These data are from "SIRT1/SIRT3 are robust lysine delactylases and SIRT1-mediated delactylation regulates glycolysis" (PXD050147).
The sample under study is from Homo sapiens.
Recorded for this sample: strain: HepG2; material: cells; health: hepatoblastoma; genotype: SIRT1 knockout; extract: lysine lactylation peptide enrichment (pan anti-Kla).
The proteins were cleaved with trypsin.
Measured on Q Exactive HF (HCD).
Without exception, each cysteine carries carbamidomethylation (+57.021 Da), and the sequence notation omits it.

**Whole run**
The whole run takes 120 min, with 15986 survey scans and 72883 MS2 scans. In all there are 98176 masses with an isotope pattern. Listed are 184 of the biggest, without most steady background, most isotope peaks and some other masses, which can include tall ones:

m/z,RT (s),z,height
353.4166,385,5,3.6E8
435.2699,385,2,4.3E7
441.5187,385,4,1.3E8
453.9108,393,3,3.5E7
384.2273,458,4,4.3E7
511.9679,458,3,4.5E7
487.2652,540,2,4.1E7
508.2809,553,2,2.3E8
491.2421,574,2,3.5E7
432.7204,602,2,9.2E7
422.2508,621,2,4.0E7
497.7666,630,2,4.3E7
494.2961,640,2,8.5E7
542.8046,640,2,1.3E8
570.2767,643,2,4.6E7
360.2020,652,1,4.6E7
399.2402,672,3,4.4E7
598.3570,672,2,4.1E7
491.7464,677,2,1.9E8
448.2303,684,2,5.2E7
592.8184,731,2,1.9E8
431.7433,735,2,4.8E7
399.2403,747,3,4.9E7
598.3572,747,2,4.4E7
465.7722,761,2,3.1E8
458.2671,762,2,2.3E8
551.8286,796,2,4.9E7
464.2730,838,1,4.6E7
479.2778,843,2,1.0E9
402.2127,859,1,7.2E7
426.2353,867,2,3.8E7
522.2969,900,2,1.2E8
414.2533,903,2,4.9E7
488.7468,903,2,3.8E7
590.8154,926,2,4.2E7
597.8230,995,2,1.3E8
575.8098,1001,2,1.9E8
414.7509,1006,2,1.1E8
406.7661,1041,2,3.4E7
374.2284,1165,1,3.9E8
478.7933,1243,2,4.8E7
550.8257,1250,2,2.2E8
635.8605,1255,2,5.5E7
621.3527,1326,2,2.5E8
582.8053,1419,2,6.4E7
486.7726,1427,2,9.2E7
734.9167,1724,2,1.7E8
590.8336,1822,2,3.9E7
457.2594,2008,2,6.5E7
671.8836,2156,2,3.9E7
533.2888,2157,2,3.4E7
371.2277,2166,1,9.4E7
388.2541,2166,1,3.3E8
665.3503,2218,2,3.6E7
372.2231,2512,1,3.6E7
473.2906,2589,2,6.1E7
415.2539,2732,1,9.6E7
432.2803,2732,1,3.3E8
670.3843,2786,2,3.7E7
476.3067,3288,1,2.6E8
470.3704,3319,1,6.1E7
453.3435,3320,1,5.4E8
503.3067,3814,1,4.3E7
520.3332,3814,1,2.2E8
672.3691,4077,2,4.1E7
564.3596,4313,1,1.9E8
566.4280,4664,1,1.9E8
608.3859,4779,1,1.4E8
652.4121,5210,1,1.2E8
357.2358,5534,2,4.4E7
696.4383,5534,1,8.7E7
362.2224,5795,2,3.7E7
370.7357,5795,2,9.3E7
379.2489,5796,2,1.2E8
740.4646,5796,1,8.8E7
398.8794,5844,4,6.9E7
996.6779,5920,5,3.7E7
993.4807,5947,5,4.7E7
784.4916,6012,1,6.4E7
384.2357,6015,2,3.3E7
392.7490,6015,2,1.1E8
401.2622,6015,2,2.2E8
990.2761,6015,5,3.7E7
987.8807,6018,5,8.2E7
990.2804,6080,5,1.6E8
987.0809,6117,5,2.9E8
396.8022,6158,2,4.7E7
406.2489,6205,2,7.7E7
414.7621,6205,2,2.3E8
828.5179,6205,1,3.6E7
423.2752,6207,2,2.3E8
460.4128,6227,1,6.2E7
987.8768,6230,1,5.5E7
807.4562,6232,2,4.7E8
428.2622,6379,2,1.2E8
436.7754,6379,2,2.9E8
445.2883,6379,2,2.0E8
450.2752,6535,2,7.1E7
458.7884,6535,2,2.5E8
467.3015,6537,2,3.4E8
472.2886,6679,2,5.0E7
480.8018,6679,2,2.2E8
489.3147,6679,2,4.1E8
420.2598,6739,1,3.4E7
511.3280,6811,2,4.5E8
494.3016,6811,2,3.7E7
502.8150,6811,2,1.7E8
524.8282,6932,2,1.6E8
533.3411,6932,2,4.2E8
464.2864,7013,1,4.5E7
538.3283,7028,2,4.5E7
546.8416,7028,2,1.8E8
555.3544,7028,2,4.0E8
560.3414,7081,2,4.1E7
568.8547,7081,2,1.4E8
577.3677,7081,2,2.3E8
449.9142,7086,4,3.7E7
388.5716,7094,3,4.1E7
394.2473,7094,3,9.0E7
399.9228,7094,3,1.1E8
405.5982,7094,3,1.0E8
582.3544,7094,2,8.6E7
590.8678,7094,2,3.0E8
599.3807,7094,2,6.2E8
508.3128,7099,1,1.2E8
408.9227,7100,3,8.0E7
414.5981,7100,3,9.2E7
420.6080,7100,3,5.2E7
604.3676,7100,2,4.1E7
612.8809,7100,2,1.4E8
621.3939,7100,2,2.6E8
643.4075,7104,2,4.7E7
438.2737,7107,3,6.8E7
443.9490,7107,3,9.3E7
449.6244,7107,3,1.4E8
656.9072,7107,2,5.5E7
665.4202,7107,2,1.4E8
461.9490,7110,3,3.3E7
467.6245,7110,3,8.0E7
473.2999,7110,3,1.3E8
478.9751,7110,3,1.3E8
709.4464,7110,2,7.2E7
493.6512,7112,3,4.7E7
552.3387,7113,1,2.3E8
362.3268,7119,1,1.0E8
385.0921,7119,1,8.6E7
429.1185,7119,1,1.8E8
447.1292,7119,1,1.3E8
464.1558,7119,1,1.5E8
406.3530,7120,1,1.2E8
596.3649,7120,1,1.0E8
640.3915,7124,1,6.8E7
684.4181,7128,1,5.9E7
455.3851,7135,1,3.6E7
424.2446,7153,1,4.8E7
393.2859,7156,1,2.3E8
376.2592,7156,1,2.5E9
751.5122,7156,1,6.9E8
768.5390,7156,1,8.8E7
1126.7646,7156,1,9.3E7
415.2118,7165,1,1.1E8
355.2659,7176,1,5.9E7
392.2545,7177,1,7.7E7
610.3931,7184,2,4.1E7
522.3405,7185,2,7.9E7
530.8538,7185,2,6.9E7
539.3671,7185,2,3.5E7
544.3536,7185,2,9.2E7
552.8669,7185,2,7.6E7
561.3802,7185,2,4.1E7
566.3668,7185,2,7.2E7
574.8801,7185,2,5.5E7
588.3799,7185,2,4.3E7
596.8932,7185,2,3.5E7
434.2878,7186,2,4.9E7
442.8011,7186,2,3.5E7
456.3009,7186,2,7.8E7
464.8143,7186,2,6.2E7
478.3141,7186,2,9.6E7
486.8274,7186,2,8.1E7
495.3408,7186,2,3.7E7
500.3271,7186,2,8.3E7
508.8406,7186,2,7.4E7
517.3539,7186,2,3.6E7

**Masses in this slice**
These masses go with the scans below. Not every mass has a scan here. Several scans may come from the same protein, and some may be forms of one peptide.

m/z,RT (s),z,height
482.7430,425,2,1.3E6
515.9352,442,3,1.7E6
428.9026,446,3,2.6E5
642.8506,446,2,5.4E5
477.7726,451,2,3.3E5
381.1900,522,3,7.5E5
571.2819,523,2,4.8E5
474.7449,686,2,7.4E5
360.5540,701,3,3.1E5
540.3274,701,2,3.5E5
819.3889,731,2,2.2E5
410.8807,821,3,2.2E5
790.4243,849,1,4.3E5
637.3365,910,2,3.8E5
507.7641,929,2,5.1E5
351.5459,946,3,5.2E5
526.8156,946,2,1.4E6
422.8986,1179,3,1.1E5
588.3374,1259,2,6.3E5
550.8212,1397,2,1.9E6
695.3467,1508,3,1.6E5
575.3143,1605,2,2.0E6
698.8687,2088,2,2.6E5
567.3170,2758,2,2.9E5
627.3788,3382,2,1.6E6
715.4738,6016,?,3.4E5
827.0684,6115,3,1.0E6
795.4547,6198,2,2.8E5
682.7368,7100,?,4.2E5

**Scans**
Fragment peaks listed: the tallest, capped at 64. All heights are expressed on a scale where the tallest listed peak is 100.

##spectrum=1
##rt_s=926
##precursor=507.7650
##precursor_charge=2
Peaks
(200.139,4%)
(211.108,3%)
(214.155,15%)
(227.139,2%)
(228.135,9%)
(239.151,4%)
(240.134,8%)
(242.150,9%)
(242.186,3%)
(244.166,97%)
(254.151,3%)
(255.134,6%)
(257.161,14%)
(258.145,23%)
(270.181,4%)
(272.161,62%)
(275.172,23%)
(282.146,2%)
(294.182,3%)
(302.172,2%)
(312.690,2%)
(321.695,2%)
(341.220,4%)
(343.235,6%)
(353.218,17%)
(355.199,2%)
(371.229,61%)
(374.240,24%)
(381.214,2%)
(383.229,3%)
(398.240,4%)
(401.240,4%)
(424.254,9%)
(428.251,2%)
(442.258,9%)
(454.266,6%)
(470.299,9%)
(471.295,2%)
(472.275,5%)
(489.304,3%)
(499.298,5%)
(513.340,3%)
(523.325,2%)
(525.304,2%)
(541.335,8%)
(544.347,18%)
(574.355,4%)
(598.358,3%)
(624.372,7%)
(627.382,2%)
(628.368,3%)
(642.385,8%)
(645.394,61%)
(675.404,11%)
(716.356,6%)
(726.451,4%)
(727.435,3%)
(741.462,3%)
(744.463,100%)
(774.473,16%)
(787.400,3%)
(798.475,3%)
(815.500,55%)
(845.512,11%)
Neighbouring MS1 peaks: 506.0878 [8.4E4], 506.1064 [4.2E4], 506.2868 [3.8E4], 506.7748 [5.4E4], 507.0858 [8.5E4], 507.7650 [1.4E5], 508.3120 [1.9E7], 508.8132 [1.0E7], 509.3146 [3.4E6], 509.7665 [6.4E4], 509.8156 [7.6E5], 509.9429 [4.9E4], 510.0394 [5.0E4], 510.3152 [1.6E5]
Rank 1: no confident match

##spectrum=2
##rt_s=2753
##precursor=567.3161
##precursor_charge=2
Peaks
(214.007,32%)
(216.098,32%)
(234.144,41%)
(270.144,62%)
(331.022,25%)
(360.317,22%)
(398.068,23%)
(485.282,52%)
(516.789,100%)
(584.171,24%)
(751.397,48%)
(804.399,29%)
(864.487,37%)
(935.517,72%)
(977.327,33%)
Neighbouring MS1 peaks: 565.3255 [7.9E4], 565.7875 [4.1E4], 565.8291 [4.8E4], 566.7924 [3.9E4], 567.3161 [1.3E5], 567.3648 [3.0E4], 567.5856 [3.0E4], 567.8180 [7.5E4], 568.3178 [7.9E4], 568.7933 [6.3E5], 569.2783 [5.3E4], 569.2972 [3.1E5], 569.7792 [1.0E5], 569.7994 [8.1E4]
Rank 1: TPALK[+72.0211]MSVSK (75%); TPALKMSVSK[+72.0211] (5%)
Fragment ions, assuming the first:
234.14	y2
270.14	b3
516.79	y9^2
751.40	y6
864.49	y7
935.52	y8

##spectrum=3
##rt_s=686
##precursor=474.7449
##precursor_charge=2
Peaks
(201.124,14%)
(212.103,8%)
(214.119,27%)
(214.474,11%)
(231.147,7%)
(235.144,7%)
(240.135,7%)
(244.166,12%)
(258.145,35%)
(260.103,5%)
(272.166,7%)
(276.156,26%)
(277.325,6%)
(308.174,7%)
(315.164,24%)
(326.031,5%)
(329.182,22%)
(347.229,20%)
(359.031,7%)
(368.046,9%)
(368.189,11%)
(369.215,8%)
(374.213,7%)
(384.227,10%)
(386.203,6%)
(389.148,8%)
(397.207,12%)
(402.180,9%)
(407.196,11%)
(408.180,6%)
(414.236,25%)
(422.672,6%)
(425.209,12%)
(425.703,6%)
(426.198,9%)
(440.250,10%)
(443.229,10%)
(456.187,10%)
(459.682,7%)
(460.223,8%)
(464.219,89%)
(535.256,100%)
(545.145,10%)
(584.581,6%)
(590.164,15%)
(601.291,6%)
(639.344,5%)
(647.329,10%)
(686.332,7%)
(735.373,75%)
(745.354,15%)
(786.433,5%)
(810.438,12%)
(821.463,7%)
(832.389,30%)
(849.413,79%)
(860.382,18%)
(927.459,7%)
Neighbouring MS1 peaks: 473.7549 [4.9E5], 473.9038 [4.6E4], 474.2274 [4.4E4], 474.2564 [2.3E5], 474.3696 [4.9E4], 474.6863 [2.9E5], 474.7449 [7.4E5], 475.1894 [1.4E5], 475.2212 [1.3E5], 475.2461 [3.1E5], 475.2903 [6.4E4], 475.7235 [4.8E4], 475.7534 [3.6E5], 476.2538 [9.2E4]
Rank 1: VNK[+72.0211]AGMEK (75%)
Fragment ions:
214.12	b2
258.15	y2-H2O
276.16	y2
329.18	int. K[+72.0211]AG
368.19	y6^2
386.20	int. NK[+72.0211]A
389.15	int. AGME
397.21	b3-NH3
407.20	y3
414.24	b3
425.21	y7^2
460.22	int. K[+72.0211]AGM
464.22	y4
535.26	y5
735.37	y6
832.39	y7-NH3
849.41	y7

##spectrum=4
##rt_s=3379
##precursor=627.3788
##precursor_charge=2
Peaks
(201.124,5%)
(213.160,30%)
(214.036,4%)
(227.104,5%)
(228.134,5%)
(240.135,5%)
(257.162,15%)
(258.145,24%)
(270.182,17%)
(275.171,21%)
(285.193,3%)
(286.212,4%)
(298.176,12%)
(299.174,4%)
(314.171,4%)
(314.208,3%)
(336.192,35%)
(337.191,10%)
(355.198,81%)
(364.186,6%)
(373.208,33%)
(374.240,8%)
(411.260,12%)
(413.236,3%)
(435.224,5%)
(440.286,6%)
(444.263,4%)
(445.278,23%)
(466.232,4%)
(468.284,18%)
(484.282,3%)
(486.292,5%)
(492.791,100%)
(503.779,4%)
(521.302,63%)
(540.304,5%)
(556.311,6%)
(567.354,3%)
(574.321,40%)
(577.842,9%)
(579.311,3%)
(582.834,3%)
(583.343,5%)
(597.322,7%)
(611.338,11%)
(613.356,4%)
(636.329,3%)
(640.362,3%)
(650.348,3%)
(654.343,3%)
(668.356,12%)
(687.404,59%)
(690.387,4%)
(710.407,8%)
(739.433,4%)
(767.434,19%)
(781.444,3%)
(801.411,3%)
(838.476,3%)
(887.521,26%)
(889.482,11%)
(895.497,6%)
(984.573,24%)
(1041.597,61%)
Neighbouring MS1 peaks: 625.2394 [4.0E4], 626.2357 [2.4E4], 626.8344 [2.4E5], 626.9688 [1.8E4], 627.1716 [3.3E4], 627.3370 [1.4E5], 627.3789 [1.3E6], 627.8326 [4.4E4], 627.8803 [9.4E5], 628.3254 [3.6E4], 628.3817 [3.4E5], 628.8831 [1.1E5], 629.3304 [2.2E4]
Rank 1: VLGPK[+72.0211]IEAVQK (75%)
Fragment ions:
213.16	b2
228.13	int. VQ
257.16	y2-H2O
258.15	y2-NH3
270.18	b3
275.17	y2
286.21	int. K[+72.0211]I-CO
298.18	int. PK[+72.0211]
299.17	int. AVQ
314.17	int. IEA
314.21	int. K[+72.0211]I
355.20	int. GPK[+72.0211]
374.24	y3
411.26	int. PK[+72.0211]I
444.26	y7^2
445.28	y4
468.28	int. LGPK[+72.0211]
484.28	y8-NH3^2
492.79	y8^2
521.30	y9^2
540.30	int. PK[+72.0211]IE
556.31	y5-H2O
567.35	b5
574.32	y5
577.84	y10^2
611.34	int. PK[+72.0211]IEA
687.40	y6
710.41	int. PK[+72.0211]IEAV
887.52	y7
984.57	y8
1041.60	y9

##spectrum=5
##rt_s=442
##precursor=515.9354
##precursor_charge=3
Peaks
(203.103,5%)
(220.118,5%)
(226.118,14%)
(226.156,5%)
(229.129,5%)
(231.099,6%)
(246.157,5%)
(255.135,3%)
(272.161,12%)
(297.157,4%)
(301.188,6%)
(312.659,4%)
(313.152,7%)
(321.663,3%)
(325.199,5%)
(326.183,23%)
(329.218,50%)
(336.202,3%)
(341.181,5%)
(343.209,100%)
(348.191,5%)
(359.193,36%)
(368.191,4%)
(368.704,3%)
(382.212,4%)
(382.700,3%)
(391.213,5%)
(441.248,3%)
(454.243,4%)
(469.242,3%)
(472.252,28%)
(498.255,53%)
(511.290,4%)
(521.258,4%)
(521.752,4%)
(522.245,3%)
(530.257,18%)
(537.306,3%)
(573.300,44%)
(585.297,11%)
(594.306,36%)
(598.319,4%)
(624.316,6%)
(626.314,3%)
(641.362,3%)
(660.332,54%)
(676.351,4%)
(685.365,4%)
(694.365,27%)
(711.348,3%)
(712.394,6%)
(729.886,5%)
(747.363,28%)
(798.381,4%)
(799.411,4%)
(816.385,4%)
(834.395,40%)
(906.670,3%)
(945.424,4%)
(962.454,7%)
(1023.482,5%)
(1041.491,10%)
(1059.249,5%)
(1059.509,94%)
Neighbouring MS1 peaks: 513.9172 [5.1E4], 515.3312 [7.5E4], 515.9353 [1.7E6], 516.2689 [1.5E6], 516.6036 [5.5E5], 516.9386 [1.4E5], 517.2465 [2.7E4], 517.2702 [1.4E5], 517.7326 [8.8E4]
Rank 1: SAK[+72.0211]KPQSSSTEPAR (75%)
Fragment ions:
203.10	int. TE-CO
226.12	int. PQ
226.16	int. KP
229.13	y2-NH3
231.10	int. TE
246.16	y2
272.16	int. AK[+72.0211]
313.15	int. PQS
321.66	y6-H2O^2
325.20	y3-H2O
326.18	y3-NH3
329.22	int. K[+72.0211]K
341.18	b3-H2O
343.21	y3
348.19	b6-NH3^2
359.19	b3
391.21	b7-H2O^2
441.25	int. KPQS
454.24	y4-H2O
472.25	y4
530.26	y10^2
573.30	y5
585.30	y11-H2O^2
594.31	y11^2
660.33	y6
694.37	y12^2
712.39	b6
729.89	y13^2
747.36	y7
816.39	y8-H2O
834.40	y8
945.42	y9-NH3
962.45	y9
1041.49	y10-H2O
1059.51	y10

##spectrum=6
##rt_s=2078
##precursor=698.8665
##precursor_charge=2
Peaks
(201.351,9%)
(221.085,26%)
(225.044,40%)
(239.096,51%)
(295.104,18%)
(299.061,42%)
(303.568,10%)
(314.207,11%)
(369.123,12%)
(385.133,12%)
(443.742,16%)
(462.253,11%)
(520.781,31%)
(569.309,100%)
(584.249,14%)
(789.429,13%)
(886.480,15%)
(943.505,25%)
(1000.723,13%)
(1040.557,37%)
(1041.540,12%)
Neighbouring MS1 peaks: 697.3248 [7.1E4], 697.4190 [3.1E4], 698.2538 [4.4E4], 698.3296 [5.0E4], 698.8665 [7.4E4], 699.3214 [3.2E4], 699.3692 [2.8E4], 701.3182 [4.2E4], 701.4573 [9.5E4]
Rank 1: TASPPGPPPYGK[+72.0211]R (40%)
Fragment ions:
443.74	y7^2
520.78	y9^2
569.31	y10^2
789.43	y6
886.48	y7
943.51	y8
1040.56	y9

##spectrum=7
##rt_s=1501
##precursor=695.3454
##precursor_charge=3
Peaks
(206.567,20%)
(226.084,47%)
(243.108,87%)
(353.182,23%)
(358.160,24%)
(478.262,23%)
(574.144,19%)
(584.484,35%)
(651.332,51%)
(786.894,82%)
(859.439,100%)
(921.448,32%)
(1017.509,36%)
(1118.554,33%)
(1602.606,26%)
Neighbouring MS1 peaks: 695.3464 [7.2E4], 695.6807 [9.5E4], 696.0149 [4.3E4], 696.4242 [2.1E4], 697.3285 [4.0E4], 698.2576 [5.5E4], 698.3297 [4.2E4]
Rank 1: NQTPAPSAAQTSAPSK[+72.0211]YHR (40%)
Fragment ions:
226.08	b2-NH3
243.11	b2
353.18	int. PAPS
786.89	y14^2
859.44	y6
1017.51	y8
1118.55	y9

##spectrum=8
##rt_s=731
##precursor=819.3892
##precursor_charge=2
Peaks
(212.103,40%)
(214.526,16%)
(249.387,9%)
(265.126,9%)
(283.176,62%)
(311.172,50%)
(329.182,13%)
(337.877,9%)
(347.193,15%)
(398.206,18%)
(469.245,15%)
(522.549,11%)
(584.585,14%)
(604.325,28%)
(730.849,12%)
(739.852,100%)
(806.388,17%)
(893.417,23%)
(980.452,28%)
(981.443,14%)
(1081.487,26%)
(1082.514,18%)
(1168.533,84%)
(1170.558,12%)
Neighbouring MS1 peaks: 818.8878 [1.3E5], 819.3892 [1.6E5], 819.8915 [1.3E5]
Rank 1: ASPGGVSTSSSDGK[+72.0211]AEK with an M+1 precursor (90%)
Fragment ions:
212.10	int. PGG
311.17	int. PGGV
329.18	y3-H2O
347.19	y3
398.21	int. PGGVS
469.25	b6
604.33	y5
730.85	y15-H2O^2
739.85	y15^2
806.39	y7
893.42	y8
980.45	y9
1081.49	y10
1168.53	y11

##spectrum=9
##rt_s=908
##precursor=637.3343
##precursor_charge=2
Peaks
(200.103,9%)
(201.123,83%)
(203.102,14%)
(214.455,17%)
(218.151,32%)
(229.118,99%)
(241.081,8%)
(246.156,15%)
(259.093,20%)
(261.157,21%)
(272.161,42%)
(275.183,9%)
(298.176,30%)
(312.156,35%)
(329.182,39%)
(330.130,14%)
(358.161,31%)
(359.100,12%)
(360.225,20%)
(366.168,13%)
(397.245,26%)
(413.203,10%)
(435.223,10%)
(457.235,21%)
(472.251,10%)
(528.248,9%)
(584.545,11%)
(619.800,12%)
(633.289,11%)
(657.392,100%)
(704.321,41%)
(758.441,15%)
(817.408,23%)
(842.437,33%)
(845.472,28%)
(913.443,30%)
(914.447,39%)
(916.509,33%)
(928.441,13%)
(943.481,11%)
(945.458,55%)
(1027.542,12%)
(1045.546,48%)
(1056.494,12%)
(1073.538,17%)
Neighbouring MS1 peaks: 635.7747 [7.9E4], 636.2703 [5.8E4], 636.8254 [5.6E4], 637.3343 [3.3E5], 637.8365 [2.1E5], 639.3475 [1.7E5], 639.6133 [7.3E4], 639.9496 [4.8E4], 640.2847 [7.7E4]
Rank 1: VEEASTPK[+72.0211]VNK (75%)
Fragment ions:
201.12	a2
229.12	b2
241.08	int. EE-H2O
259.09	int. EE
261.16	y2
298.18	int. PK[+72.0211]
330.13	int. EEA
358.16	b3
360.23	y3
397.25	int. PK[+72.0211]V
657.39	y5
758.44	y6
845.47	y7
914.45	b8
916.51	y8
1027.54	y9-H2O
1045.55	y9

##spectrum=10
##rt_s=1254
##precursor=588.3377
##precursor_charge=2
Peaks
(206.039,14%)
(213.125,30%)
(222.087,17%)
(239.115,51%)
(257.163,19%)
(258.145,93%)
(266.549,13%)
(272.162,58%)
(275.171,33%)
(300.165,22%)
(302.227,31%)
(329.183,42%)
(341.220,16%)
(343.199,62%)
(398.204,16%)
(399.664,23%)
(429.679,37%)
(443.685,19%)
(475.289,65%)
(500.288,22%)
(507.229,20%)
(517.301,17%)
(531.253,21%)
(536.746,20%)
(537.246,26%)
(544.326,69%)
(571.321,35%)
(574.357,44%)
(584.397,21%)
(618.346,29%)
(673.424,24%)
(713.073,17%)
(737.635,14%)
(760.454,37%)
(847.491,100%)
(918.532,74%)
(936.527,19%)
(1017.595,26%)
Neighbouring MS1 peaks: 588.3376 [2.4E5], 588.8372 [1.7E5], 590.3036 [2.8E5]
Rank 1: SAVASSVVK[+72.0211]QK (90%)
Fragment ions:
257.16	y2-H2O
258.15	b3
275.17	y2
329.18	b4
398.20	b5-H2O
475.29	y3
574.36	y4
673.42	y5
760.45	y6
847.49	y7
918.53	y8
1017.60	y9

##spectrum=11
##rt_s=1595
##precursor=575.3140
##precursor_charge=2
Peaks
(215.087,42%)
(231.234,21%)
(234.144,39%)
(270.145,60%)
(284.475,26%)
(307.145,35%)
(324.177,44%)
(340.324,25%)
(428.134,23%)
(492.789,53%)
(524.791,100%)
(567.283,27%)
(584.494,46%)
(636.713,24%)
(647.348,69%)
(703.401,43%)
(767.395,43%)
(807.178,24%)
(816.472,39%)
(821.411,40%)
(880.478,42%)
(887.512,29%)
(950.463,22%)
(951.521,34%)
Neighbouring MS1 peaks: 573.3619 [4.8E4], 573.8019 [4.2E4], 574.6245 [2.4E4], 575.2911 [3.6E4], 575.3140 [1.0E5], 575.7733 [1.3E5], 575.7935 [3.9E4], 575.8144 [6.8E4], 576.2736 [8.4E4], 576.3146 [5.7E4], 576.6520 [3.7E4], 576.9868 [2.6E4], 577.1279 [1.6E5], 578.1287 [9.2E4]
Rank 1: TPALK[+72.0211]M[+15.9949]SVSK (75%)
Fragment ions:
234.14	y2
270.15	b3
492.79	y9-CH4SO^2
524.79	y9^2
567.28	y5
703.40	y6-CH4SO
767.40	y6
880.48	y7
951.52	y8

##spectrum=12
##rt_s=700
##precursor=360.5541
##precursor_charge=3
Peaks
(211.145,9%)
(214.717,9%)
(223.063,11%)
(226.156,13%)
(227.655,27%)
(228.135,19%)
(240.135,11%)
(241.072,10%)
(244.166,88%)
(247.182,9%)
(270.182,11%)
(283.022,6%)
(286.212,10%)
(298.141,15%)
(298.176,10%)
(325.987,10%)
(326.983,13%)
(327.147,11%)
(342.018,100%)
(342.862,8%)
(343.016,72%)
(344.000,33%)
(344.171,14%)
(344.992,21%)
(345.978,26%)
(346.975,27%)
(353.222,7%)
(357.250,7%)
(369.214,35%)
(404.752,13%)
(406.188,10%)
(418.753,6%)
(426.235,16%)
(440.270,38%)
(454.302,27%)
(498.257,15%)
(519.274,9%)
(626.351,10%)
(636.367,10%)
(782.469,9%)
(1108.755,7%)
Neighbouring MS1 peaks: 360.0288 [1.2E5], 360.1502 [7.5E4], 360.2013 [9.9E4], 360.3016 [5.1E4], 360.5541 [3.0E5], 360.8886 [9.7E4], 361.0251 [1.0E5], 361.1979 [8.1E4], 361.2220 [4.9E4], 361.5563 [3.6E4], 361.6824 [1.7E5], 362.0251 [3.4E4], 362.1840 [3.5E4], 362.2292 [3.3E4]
Rank 1: K[+72.0211]PAEKPLPK (90%)
Fragment ions:
226.16	y2-H2O
227.66	y4^2
244.17	y2
270.18	a2
298.14	int. PAE
298.18	b2
357.25	y3
369.21	b3
418.75	b7^2
426.24	int. PAEK
440.27	y8^2
454.30	y4
498.26	b4
626.35	b5
636.37	int. PAEKPL

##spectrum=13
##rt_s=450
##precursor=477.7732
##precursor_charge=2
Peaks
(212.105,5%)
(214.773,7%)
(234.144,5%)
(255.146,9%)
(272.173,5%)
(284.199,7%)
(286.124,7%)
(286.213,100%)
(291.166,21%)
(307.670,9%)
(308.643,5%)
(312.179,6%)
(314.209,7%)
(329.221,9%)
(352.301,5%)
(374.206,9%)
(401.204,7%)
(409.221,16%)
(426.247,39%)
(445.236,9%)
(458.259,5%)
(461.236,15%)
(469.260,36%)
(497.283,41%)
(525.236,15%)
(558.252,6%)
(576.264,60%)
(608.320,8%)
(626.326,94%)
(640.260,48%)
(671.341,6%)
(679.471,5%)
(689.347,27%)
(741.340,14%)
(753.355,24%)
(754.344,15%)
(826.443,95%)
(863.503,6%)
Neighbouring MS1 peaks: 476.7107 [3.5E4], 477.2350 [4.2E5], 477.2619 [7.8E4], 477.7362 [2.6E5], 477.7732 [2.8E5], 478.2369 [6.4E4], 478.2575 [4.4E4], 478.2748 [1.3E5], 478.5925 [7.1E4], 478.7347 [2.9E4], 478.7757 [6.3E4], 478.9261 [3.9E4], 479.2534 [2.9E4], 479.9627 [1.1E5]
Rank 1: KK[+72.0211]EAPGPR (75%)
Fragment ions:
255.15	y2-NH3
272.17	y2
329.22	b2
401.20	int. K[+72.0211]EA
409.22	y4-NH3
426.25	y4
458.26	b3
469.26	precursor-NH3^2
497.28	y5
608.32	y6-H2O
626.33	y6
826.44	y7

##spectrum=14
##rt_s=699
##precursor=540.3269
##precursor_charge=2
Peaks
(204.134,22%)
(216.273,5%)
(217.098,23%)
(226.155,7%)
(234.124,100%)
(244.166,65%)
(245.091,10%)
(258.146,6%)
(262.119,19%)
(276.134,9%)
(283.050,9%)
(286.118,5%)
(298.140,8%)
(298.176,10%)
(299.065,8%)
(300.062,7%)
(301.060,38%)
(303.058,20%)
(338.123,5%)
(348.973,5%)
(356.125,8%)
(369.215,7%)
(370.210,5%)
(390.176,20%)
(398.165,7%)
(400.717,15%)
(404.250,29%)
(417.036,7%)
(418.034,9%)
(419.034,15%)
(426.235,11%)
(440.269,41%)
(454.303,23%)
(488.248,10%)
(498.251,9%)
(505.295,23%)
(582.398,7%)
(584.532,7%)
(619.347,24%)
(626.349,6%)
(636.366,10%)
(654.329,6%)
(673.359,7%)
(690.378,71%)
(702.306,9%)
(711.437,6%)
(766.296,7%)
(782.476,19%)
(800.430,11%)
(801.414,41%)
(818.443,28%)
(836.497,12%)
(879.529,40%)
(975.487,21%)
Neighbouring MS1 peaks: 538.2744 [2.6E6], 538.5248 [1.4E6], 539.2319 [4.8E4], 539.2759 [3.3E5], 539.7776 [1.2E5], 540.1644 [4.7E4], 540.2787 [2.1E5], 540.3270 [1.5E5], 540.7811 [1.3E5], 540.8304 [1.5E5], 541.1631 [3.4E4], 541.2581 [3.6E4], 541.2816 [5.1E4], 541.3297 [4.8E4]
Same neutral mass as scan 12, in a different charge state and at about the same time. The peaks in common include that scan's b2, b3, b4, b5, y2, y4 and y8^2.
Rank 1: K[+72.0211]PAEKPLPK (90%)
Fragment ions:
226.16	y2-H2O
244.17	y2
298.14	int. PAE
298.18	b2
369.22	b3
426.24	int. PAEK
440.27	y8^2
454.30	y4
498.25	b4
582.40	y5
626.35	b5
711.44	y6
782.48	y7
836.50	b7
879.53	y8

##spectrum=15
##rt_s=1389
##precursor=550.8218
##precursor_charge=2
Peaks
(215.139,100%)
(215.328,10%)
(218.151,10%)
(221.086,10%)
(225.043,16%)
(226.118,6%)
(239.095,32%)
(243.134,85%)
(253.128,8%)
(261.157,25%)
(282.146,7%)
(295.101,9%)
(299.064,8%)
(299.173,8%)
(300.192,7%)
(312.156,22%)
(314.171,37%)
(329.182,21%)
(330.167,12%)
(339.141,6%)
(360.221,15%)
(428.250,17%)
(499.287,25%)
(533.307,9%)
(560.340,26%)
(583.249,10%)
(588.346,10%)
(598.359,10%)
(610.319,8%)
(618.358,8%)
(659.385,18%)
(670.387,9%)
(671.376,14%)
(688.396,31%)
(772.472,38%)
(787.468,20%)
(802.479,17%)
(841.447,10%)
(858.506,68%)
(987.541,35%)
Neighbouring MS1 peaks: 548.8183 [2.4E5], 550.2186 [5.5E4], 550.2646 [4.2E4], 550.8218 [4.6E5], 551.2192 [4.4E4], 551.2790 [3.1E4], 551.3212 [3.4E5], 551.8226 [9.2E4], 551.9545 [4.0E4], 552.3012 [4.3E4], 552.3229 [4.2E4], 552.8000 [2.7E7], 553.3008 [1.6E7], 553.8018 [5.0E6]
Rank 1: IEAVQK[+72.0211]VNK (75%)
Fragment ions:
215.14	a2
243.13	b2
261.16	y2
299.17	int. AVQ
300.19	int. K[+72.0211]V
314.17	b3
329.18	int. QK[+72.0211]
360.22	y3
428.25	int. VQK[+72.0211]
499.29	int. AVQK[+72.0211]
560.34	y4
671.38	y5-NH3
688.40	y5
787.47	y6
858.51	y7
987.54	y8

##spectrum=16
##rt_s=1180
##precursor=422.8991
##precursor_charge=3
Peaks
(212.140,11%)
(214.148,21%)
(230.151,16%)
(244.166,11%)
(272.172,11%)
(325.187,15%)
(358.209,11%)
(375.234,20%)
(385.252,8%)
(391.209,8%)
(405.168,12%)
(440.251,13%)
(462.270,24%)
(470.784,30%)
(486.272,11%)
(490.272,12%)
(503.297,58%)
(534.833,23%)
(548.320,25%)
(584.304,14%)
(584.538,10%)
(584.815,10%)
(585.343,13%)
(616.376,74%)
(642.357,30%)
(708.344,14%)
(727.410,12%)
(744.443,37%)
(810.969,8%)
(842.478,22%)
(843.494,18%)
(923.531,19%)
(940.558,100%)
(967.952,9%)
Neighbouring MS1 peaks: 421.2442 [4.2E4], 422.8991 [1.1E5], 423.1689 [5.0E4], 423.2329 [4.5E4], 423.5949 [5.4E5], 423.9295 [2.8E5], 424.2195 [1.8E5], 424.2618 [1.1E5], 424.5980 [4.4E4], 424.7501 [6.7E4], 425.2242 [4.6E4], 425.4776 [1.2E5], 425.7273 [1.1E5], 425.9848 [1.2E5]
Rank 1: VSTHK[+72.0211]GAELPR (40%)
Fragment ions:
272.17	y2
385.25	y3
490.27	y8^2
584.30	y10^2
585.34	y5
642.36	y6
842.48	y7

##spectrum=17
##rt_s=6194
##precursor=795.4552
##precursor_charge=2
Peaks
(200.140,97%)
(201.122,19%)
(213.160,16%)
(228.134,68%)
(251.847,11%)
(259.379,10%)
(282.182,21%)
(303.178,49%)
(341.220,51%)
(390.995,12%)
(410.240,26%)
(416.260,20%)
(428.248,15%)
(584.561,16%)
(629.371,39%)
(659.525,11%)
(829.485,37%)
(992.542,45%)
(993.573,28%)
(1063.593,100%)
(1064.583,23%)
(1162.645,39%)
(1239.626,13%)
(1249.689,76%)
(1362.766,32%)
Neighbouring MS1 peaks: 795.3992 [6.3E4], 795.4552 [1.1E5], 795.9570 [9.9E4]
Rank 1: NLLSVAYK[+72.0211]NVIGAR (75%)
Fragment ions:
200.14	a2
201.12	int. LS
213.16	int. VI
228.13	b2
303.18	y3
341.22	b3
410.24	b4-H2O
416.26	y4
428.25	b4
629.37	y6
829.49	y7
992.54	y8
1063.59	y9
1162.65	y10
1249.69	y11
1362.77	y12

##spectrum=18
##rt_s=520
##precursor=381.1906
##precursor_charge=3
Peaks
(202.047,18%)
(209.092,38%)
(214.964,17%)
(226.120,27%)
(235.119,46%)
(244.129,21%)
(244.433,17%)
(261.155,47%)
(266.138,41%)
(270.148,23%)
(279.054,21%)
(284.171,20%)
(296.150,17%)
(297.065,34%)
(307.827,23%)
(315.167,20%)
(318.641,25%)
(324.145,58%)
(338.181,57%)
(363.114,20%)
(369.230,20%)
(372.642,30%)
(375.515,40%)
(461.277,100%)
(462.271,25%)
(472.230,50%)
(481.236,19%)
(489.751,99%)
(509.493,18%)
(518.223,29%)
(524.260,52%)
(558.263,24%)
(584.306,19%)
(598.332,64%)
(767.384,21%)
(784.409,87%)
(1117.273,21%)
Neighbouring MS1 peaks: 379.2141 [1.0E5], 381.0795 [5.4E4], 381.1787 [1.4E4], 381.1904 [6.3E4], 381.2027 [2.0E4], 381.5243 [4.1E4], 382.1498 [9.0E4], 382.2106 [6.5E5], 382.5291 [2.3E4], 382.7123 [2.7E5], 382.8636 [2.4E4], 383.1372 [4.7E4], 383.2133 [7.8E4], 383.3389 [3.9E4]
Rank 1: YGHWHK[+72.0211]NK (90%)
Fragment ions:
244.13	y2-NH3
261.16	y2
307.83	y6^3
375.52	precursor-NH3^3
461.28	y3
481.24	y7-NH3^2
489.75	y7^2
518.22	int. GHWH
524.26	int. WHK[+72.0211]
598.33	y4
767.38	y5-NH3
784.41	y5

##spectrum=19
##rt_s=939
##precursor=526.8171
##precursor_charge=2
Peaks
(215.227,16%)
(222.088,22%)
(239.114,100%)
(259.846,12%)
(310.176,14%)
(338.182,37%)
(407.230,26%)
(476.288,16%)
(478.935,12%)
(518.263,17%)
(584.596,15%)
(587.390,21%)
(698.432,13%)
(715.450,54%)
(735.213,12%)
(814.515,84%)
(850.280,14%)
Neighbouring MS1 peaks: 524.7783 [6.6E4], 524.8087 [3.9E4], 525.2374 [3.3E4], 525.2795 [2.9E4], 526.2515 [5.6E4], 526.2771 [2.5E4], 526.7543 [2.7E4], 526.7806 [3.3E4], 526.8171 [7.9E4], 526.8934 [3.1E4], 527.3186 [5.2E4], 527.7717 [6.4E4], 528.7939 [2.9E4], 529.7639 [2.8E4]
Rank 1: THVQVIK[+72.0211]R (85%)
Fragment ions:
239.11	b2
338.18	b3
476.29	y7^2
587.39	y4
698.43	y5-NH3
715.45	y5
814.52	y6

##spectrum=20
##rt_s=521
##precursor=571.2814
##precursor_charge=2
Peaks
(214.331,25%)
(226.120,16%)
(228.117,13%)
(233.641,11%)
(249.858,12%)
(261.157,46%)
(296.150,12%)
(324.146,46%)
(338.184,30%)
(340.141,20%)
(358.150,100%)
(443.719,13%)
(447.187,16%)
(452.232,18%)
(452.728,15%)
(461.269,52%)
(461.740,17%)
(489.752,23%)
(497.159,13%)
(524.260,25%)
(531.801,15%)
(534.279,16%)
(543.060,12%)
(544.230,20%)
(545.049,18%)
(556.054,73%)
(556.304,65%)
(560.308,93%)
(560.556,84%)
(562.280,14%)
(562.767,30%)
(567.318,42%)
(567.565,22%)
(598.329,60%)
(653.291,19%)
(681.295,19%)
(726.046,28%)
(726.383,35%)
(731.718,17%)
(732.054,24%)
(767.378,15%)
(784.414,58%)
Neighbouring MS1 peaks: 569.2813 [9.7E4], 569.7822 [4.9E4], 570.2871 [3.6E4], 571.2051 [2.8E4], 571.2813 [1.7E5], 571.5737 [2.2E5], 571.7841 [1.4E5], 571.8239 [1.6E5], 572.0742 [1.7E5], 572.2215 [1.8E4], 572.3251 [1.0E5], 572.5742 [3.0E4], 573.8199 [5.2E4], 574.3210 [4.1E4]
Same neutral mass as scan 18, in a different charge state and at about the same time. Shared peaks include scan 18's y2, y3, y4, y5 and y7^2.
Rank 1: YGHWHK[+72.0211]NK (85%)
Fragment ions:
261.16	y2
340.14	b3-H2O
358.15	b3
452.73	y6-NH3^2
461.27	y3
489.75	y7^2
524.26	int. WHK[+72.0211]
544.23	b4
562.28	precursor-H2O^2
562.77	precursor-NH3^2
598.33	y4
681.30	b5
767.38	y5-NH3
784.41	y5

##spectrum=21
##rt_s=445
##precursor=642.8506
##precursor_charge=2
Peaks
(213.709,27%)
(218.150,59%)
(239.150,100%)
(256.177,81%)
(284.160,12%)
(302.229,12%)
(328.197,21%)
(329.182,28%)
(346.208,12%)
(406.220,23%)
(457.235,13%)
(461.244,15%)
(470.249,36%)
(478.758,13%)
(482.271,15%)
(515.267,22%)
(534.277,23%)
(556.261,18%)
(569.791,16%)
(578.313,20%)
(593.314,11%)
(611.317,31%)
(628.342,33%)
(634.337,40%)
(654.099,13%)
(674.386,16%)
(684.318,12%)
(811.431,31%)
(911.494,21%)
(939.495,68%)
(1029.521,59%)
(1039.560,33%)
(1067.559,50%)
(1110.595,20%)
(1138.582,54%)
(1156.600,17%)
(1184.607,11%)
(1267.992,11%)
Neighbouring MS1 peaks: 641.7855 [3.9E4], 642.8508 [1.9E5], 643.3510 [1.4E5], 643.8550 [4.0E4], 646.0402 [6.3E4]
Rank 1: VRPEEK[+72.0211]QQAK (90%)
Fragment ions:
218.15	y2
239.15	b2-NH3
256.18	b2
328.20	y3-H2O
329.18	y3-NH3
346.21	y3
406.22	b6^2
457.24	y4-NH3
461.24	b7-H2O^2
470.25	b7^2
482.27	b4
515.27	y8^2
534.28	b8^2
556.26	int. PEEK[+72.0211]
569.79	b9^2
593.31	y9^2
611.32	b5
634.34	precursor-NH3^2
674.39	y5
684.32	int. PEEK[+72.0211]Q
811.43	b6
911.49	a7
939.50	b7
1029.52	y8
1039.56	a8
1067.56	b8
1110.60	a9
1138.58	b9

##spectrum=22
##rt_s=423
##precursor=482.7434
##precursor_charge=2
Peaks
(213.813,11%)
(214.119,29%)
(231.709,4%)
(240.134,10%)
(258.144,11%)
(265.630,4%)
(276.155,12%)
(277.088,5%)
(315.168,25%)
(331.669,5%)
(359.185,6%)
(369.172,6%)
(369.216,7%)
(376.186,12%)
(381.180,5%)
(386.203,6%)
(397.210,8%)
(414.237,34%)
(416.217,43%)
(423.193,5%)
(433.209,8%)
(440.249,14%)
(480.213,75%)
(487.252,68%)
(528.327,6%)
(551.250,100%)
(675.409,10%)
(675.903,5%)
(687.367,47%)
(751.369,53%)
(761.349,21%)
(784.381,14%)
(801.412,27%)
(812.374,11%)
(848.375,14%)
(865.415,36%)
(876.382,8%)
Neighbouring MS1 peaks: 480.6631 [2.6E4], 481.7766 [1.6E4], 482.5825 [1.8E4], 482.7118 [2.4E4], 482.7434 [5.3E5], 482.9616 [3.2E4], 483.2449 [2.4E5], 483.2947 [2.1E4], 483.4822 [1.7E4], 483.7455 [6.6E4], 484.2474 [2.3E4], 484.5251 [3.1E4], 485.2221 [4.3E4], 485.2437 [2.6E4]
Rank 1: VNK[+72.0211]AGM[+15.9949]EK (75%)
Fragment ions:
214.12	b2
258.14	y2-H2O
276.16	y2
277.09	int. M[+15.9949]E
315.17	int. NK[+72.0211]
376.19	y6^2
386.20	int. NK[+72.0211]A
397.21	b3-NH3
414.24	b3
416.22	y4-CH4SO
423.19	y3
433.21	y7^2
480.21	y4
487.25	y5-CH4SO
551.25	y5
687.37	y6-CH4SO
751.37	y6
801.41	y7-CH4SO
848.38	y7-NH3
865.42	y7

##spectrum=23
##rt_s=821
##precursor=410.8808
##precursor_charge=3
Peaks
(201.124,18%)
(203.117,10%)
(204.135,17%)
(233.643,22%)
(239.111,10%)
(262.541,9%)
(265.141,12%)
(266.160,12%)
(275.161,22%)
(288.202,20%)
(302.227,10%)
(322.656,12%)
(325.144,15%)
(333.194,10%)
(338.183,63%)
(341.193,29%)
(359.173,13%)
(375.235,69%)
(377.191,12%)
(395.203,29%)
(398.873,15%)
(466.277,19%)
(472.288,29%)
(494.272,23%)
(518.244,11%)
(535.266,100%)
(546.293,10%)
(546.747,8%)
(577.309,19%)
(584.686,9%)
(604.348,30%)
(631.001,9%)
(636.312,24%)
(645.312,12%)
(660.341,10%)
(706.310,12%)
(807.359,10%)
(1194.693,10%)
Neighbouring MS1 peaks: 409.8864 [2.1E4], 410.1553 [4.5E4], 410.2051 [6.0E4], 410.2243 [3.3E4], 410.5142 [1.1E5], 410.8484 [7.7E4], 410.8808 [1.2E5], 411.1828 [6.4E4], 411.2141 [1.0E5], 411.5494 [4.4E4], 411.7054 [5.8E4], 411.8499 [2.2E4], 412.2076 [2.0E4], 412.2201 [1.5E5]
Rank 1: K[+72.0211]HGVTTCSLR (90%)
Fragment ions:
201.12	int. VT
288.20	y2
338.18	b2
375.24	y3
377.19	b3-H2O
395.20	b3
466.28	a4
494.27	b4
518.24	y4-NH3
535.27	y4
577.31	b5-H2O
636.31	y5

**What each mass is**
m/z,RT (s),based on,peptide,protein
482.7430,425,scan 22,VNK[+72.0211]AGM[+15.9949]EK (uncertain),"HDGFL2, if the peptide is right"
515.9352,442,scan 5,SAK[+72.0211]KPQSSSTEPAR (uncertain),"HDGFL2, if the peptide is right"
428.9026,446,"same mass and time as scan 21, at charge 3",VRPEEK[+72.0211]QQAK,HDGFL2
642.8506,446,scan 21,VRPEEK[+72.0211]QQAK,HDGFL2
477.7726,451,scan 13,KK[+72.0211]EAPGPR (uncertain),"ATN1, if the peptide is right"
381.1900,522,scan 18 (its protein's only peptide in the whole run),YGHWHK[+72.0211]NK,STXBP1 (rests on one peptide)
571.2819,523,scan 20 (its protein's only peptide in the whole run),YGHWHK[+72.0211]NK,STXBP1 (rests on one peptide)
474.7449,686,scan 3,VNK[+72.0211]AGMEK (uncertain),"HDGFL2, if the peptide is right"
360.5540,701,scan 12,K[+72.0211]PAEKPLPK,HDGFL2
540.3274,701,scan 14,K[+72.0211]PAEKPLPK,HDGFL2
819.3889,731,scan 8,ASPGGVSTSSSDGK[+72.0211]AEK with an M+1 precursor,ATN1
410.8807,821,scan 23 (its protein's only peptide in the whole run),K[+72.0211]HGVTTCSLR,RREB1 (or a close relative) (rests on one peptide)
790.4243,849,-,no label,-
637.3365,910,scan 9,VEEASTPK[+72.0211]VNK (uncertain),"ATN1, if the peptide is right"
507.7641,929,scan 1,no label,-
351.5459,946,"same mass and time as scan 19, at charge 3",THVQVIK[+72.0211]R,HDAC7
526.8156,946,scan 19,THVQVIK[+72.0211]R,HDAC7
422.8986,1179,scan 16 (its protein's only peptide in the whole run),VSTHK[+72.0211]GAELPR (only a guess),"ECD, if the peptide is right (rests on one peptide)"
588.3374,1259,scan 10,SAVASSVVK[+72.0211]QK,HDAC7
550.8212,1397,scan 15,IEAVQK[+72.0211]VNK (uncertain),"HDGFL2, if the peptide is right"
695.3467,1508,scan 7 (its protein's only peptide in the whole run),NQTPAPSAAQTSAPSK[+72.0211]YHR (only a guess),"DIP2B, if the peptide is right (rests on one peptide)"
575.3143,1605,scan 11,TPALK[+72.0211]M[+15.9949]SVSK (uncertain),"HDGFL2, if the peptide is right"
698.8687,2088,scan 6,TASPPGPPPYGK[+72.0211]R (only a guess),"ATN1, if the peptide is right"
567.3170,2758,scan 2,TPALK[+72.0211]MSVSK (site uncertain),HDGFL2
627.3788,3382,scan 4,VLGPK[+72.0211]IEAVQK (uncertain),"HDGFL2, if the peptide is right"
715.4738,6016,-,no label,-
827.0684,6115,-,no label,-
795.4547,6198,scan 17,NLLSVAYK[+72.0211]NVIGAR (uncertain),"YWHAE, if the peptide is right"
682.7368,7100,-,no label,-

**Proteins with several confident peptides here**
- Scans 2, 12, 14 and 21: 3 peptides of Hepatoma-derived growth factor-related protein 2 (HDGFL2, Q7Z4V5). These scans cover residues 159-168, 278-286 and 434-443 of its 671 residues. Scans 3, 4, 5, 11, 15 and 22 may belong here too.
- Scans 10 and 19: 2 peptides of Histone deacetylase 7 (HDAC7, Q8WUI4). These scans cover residues 78-88 and 383-390 of its 952 residues.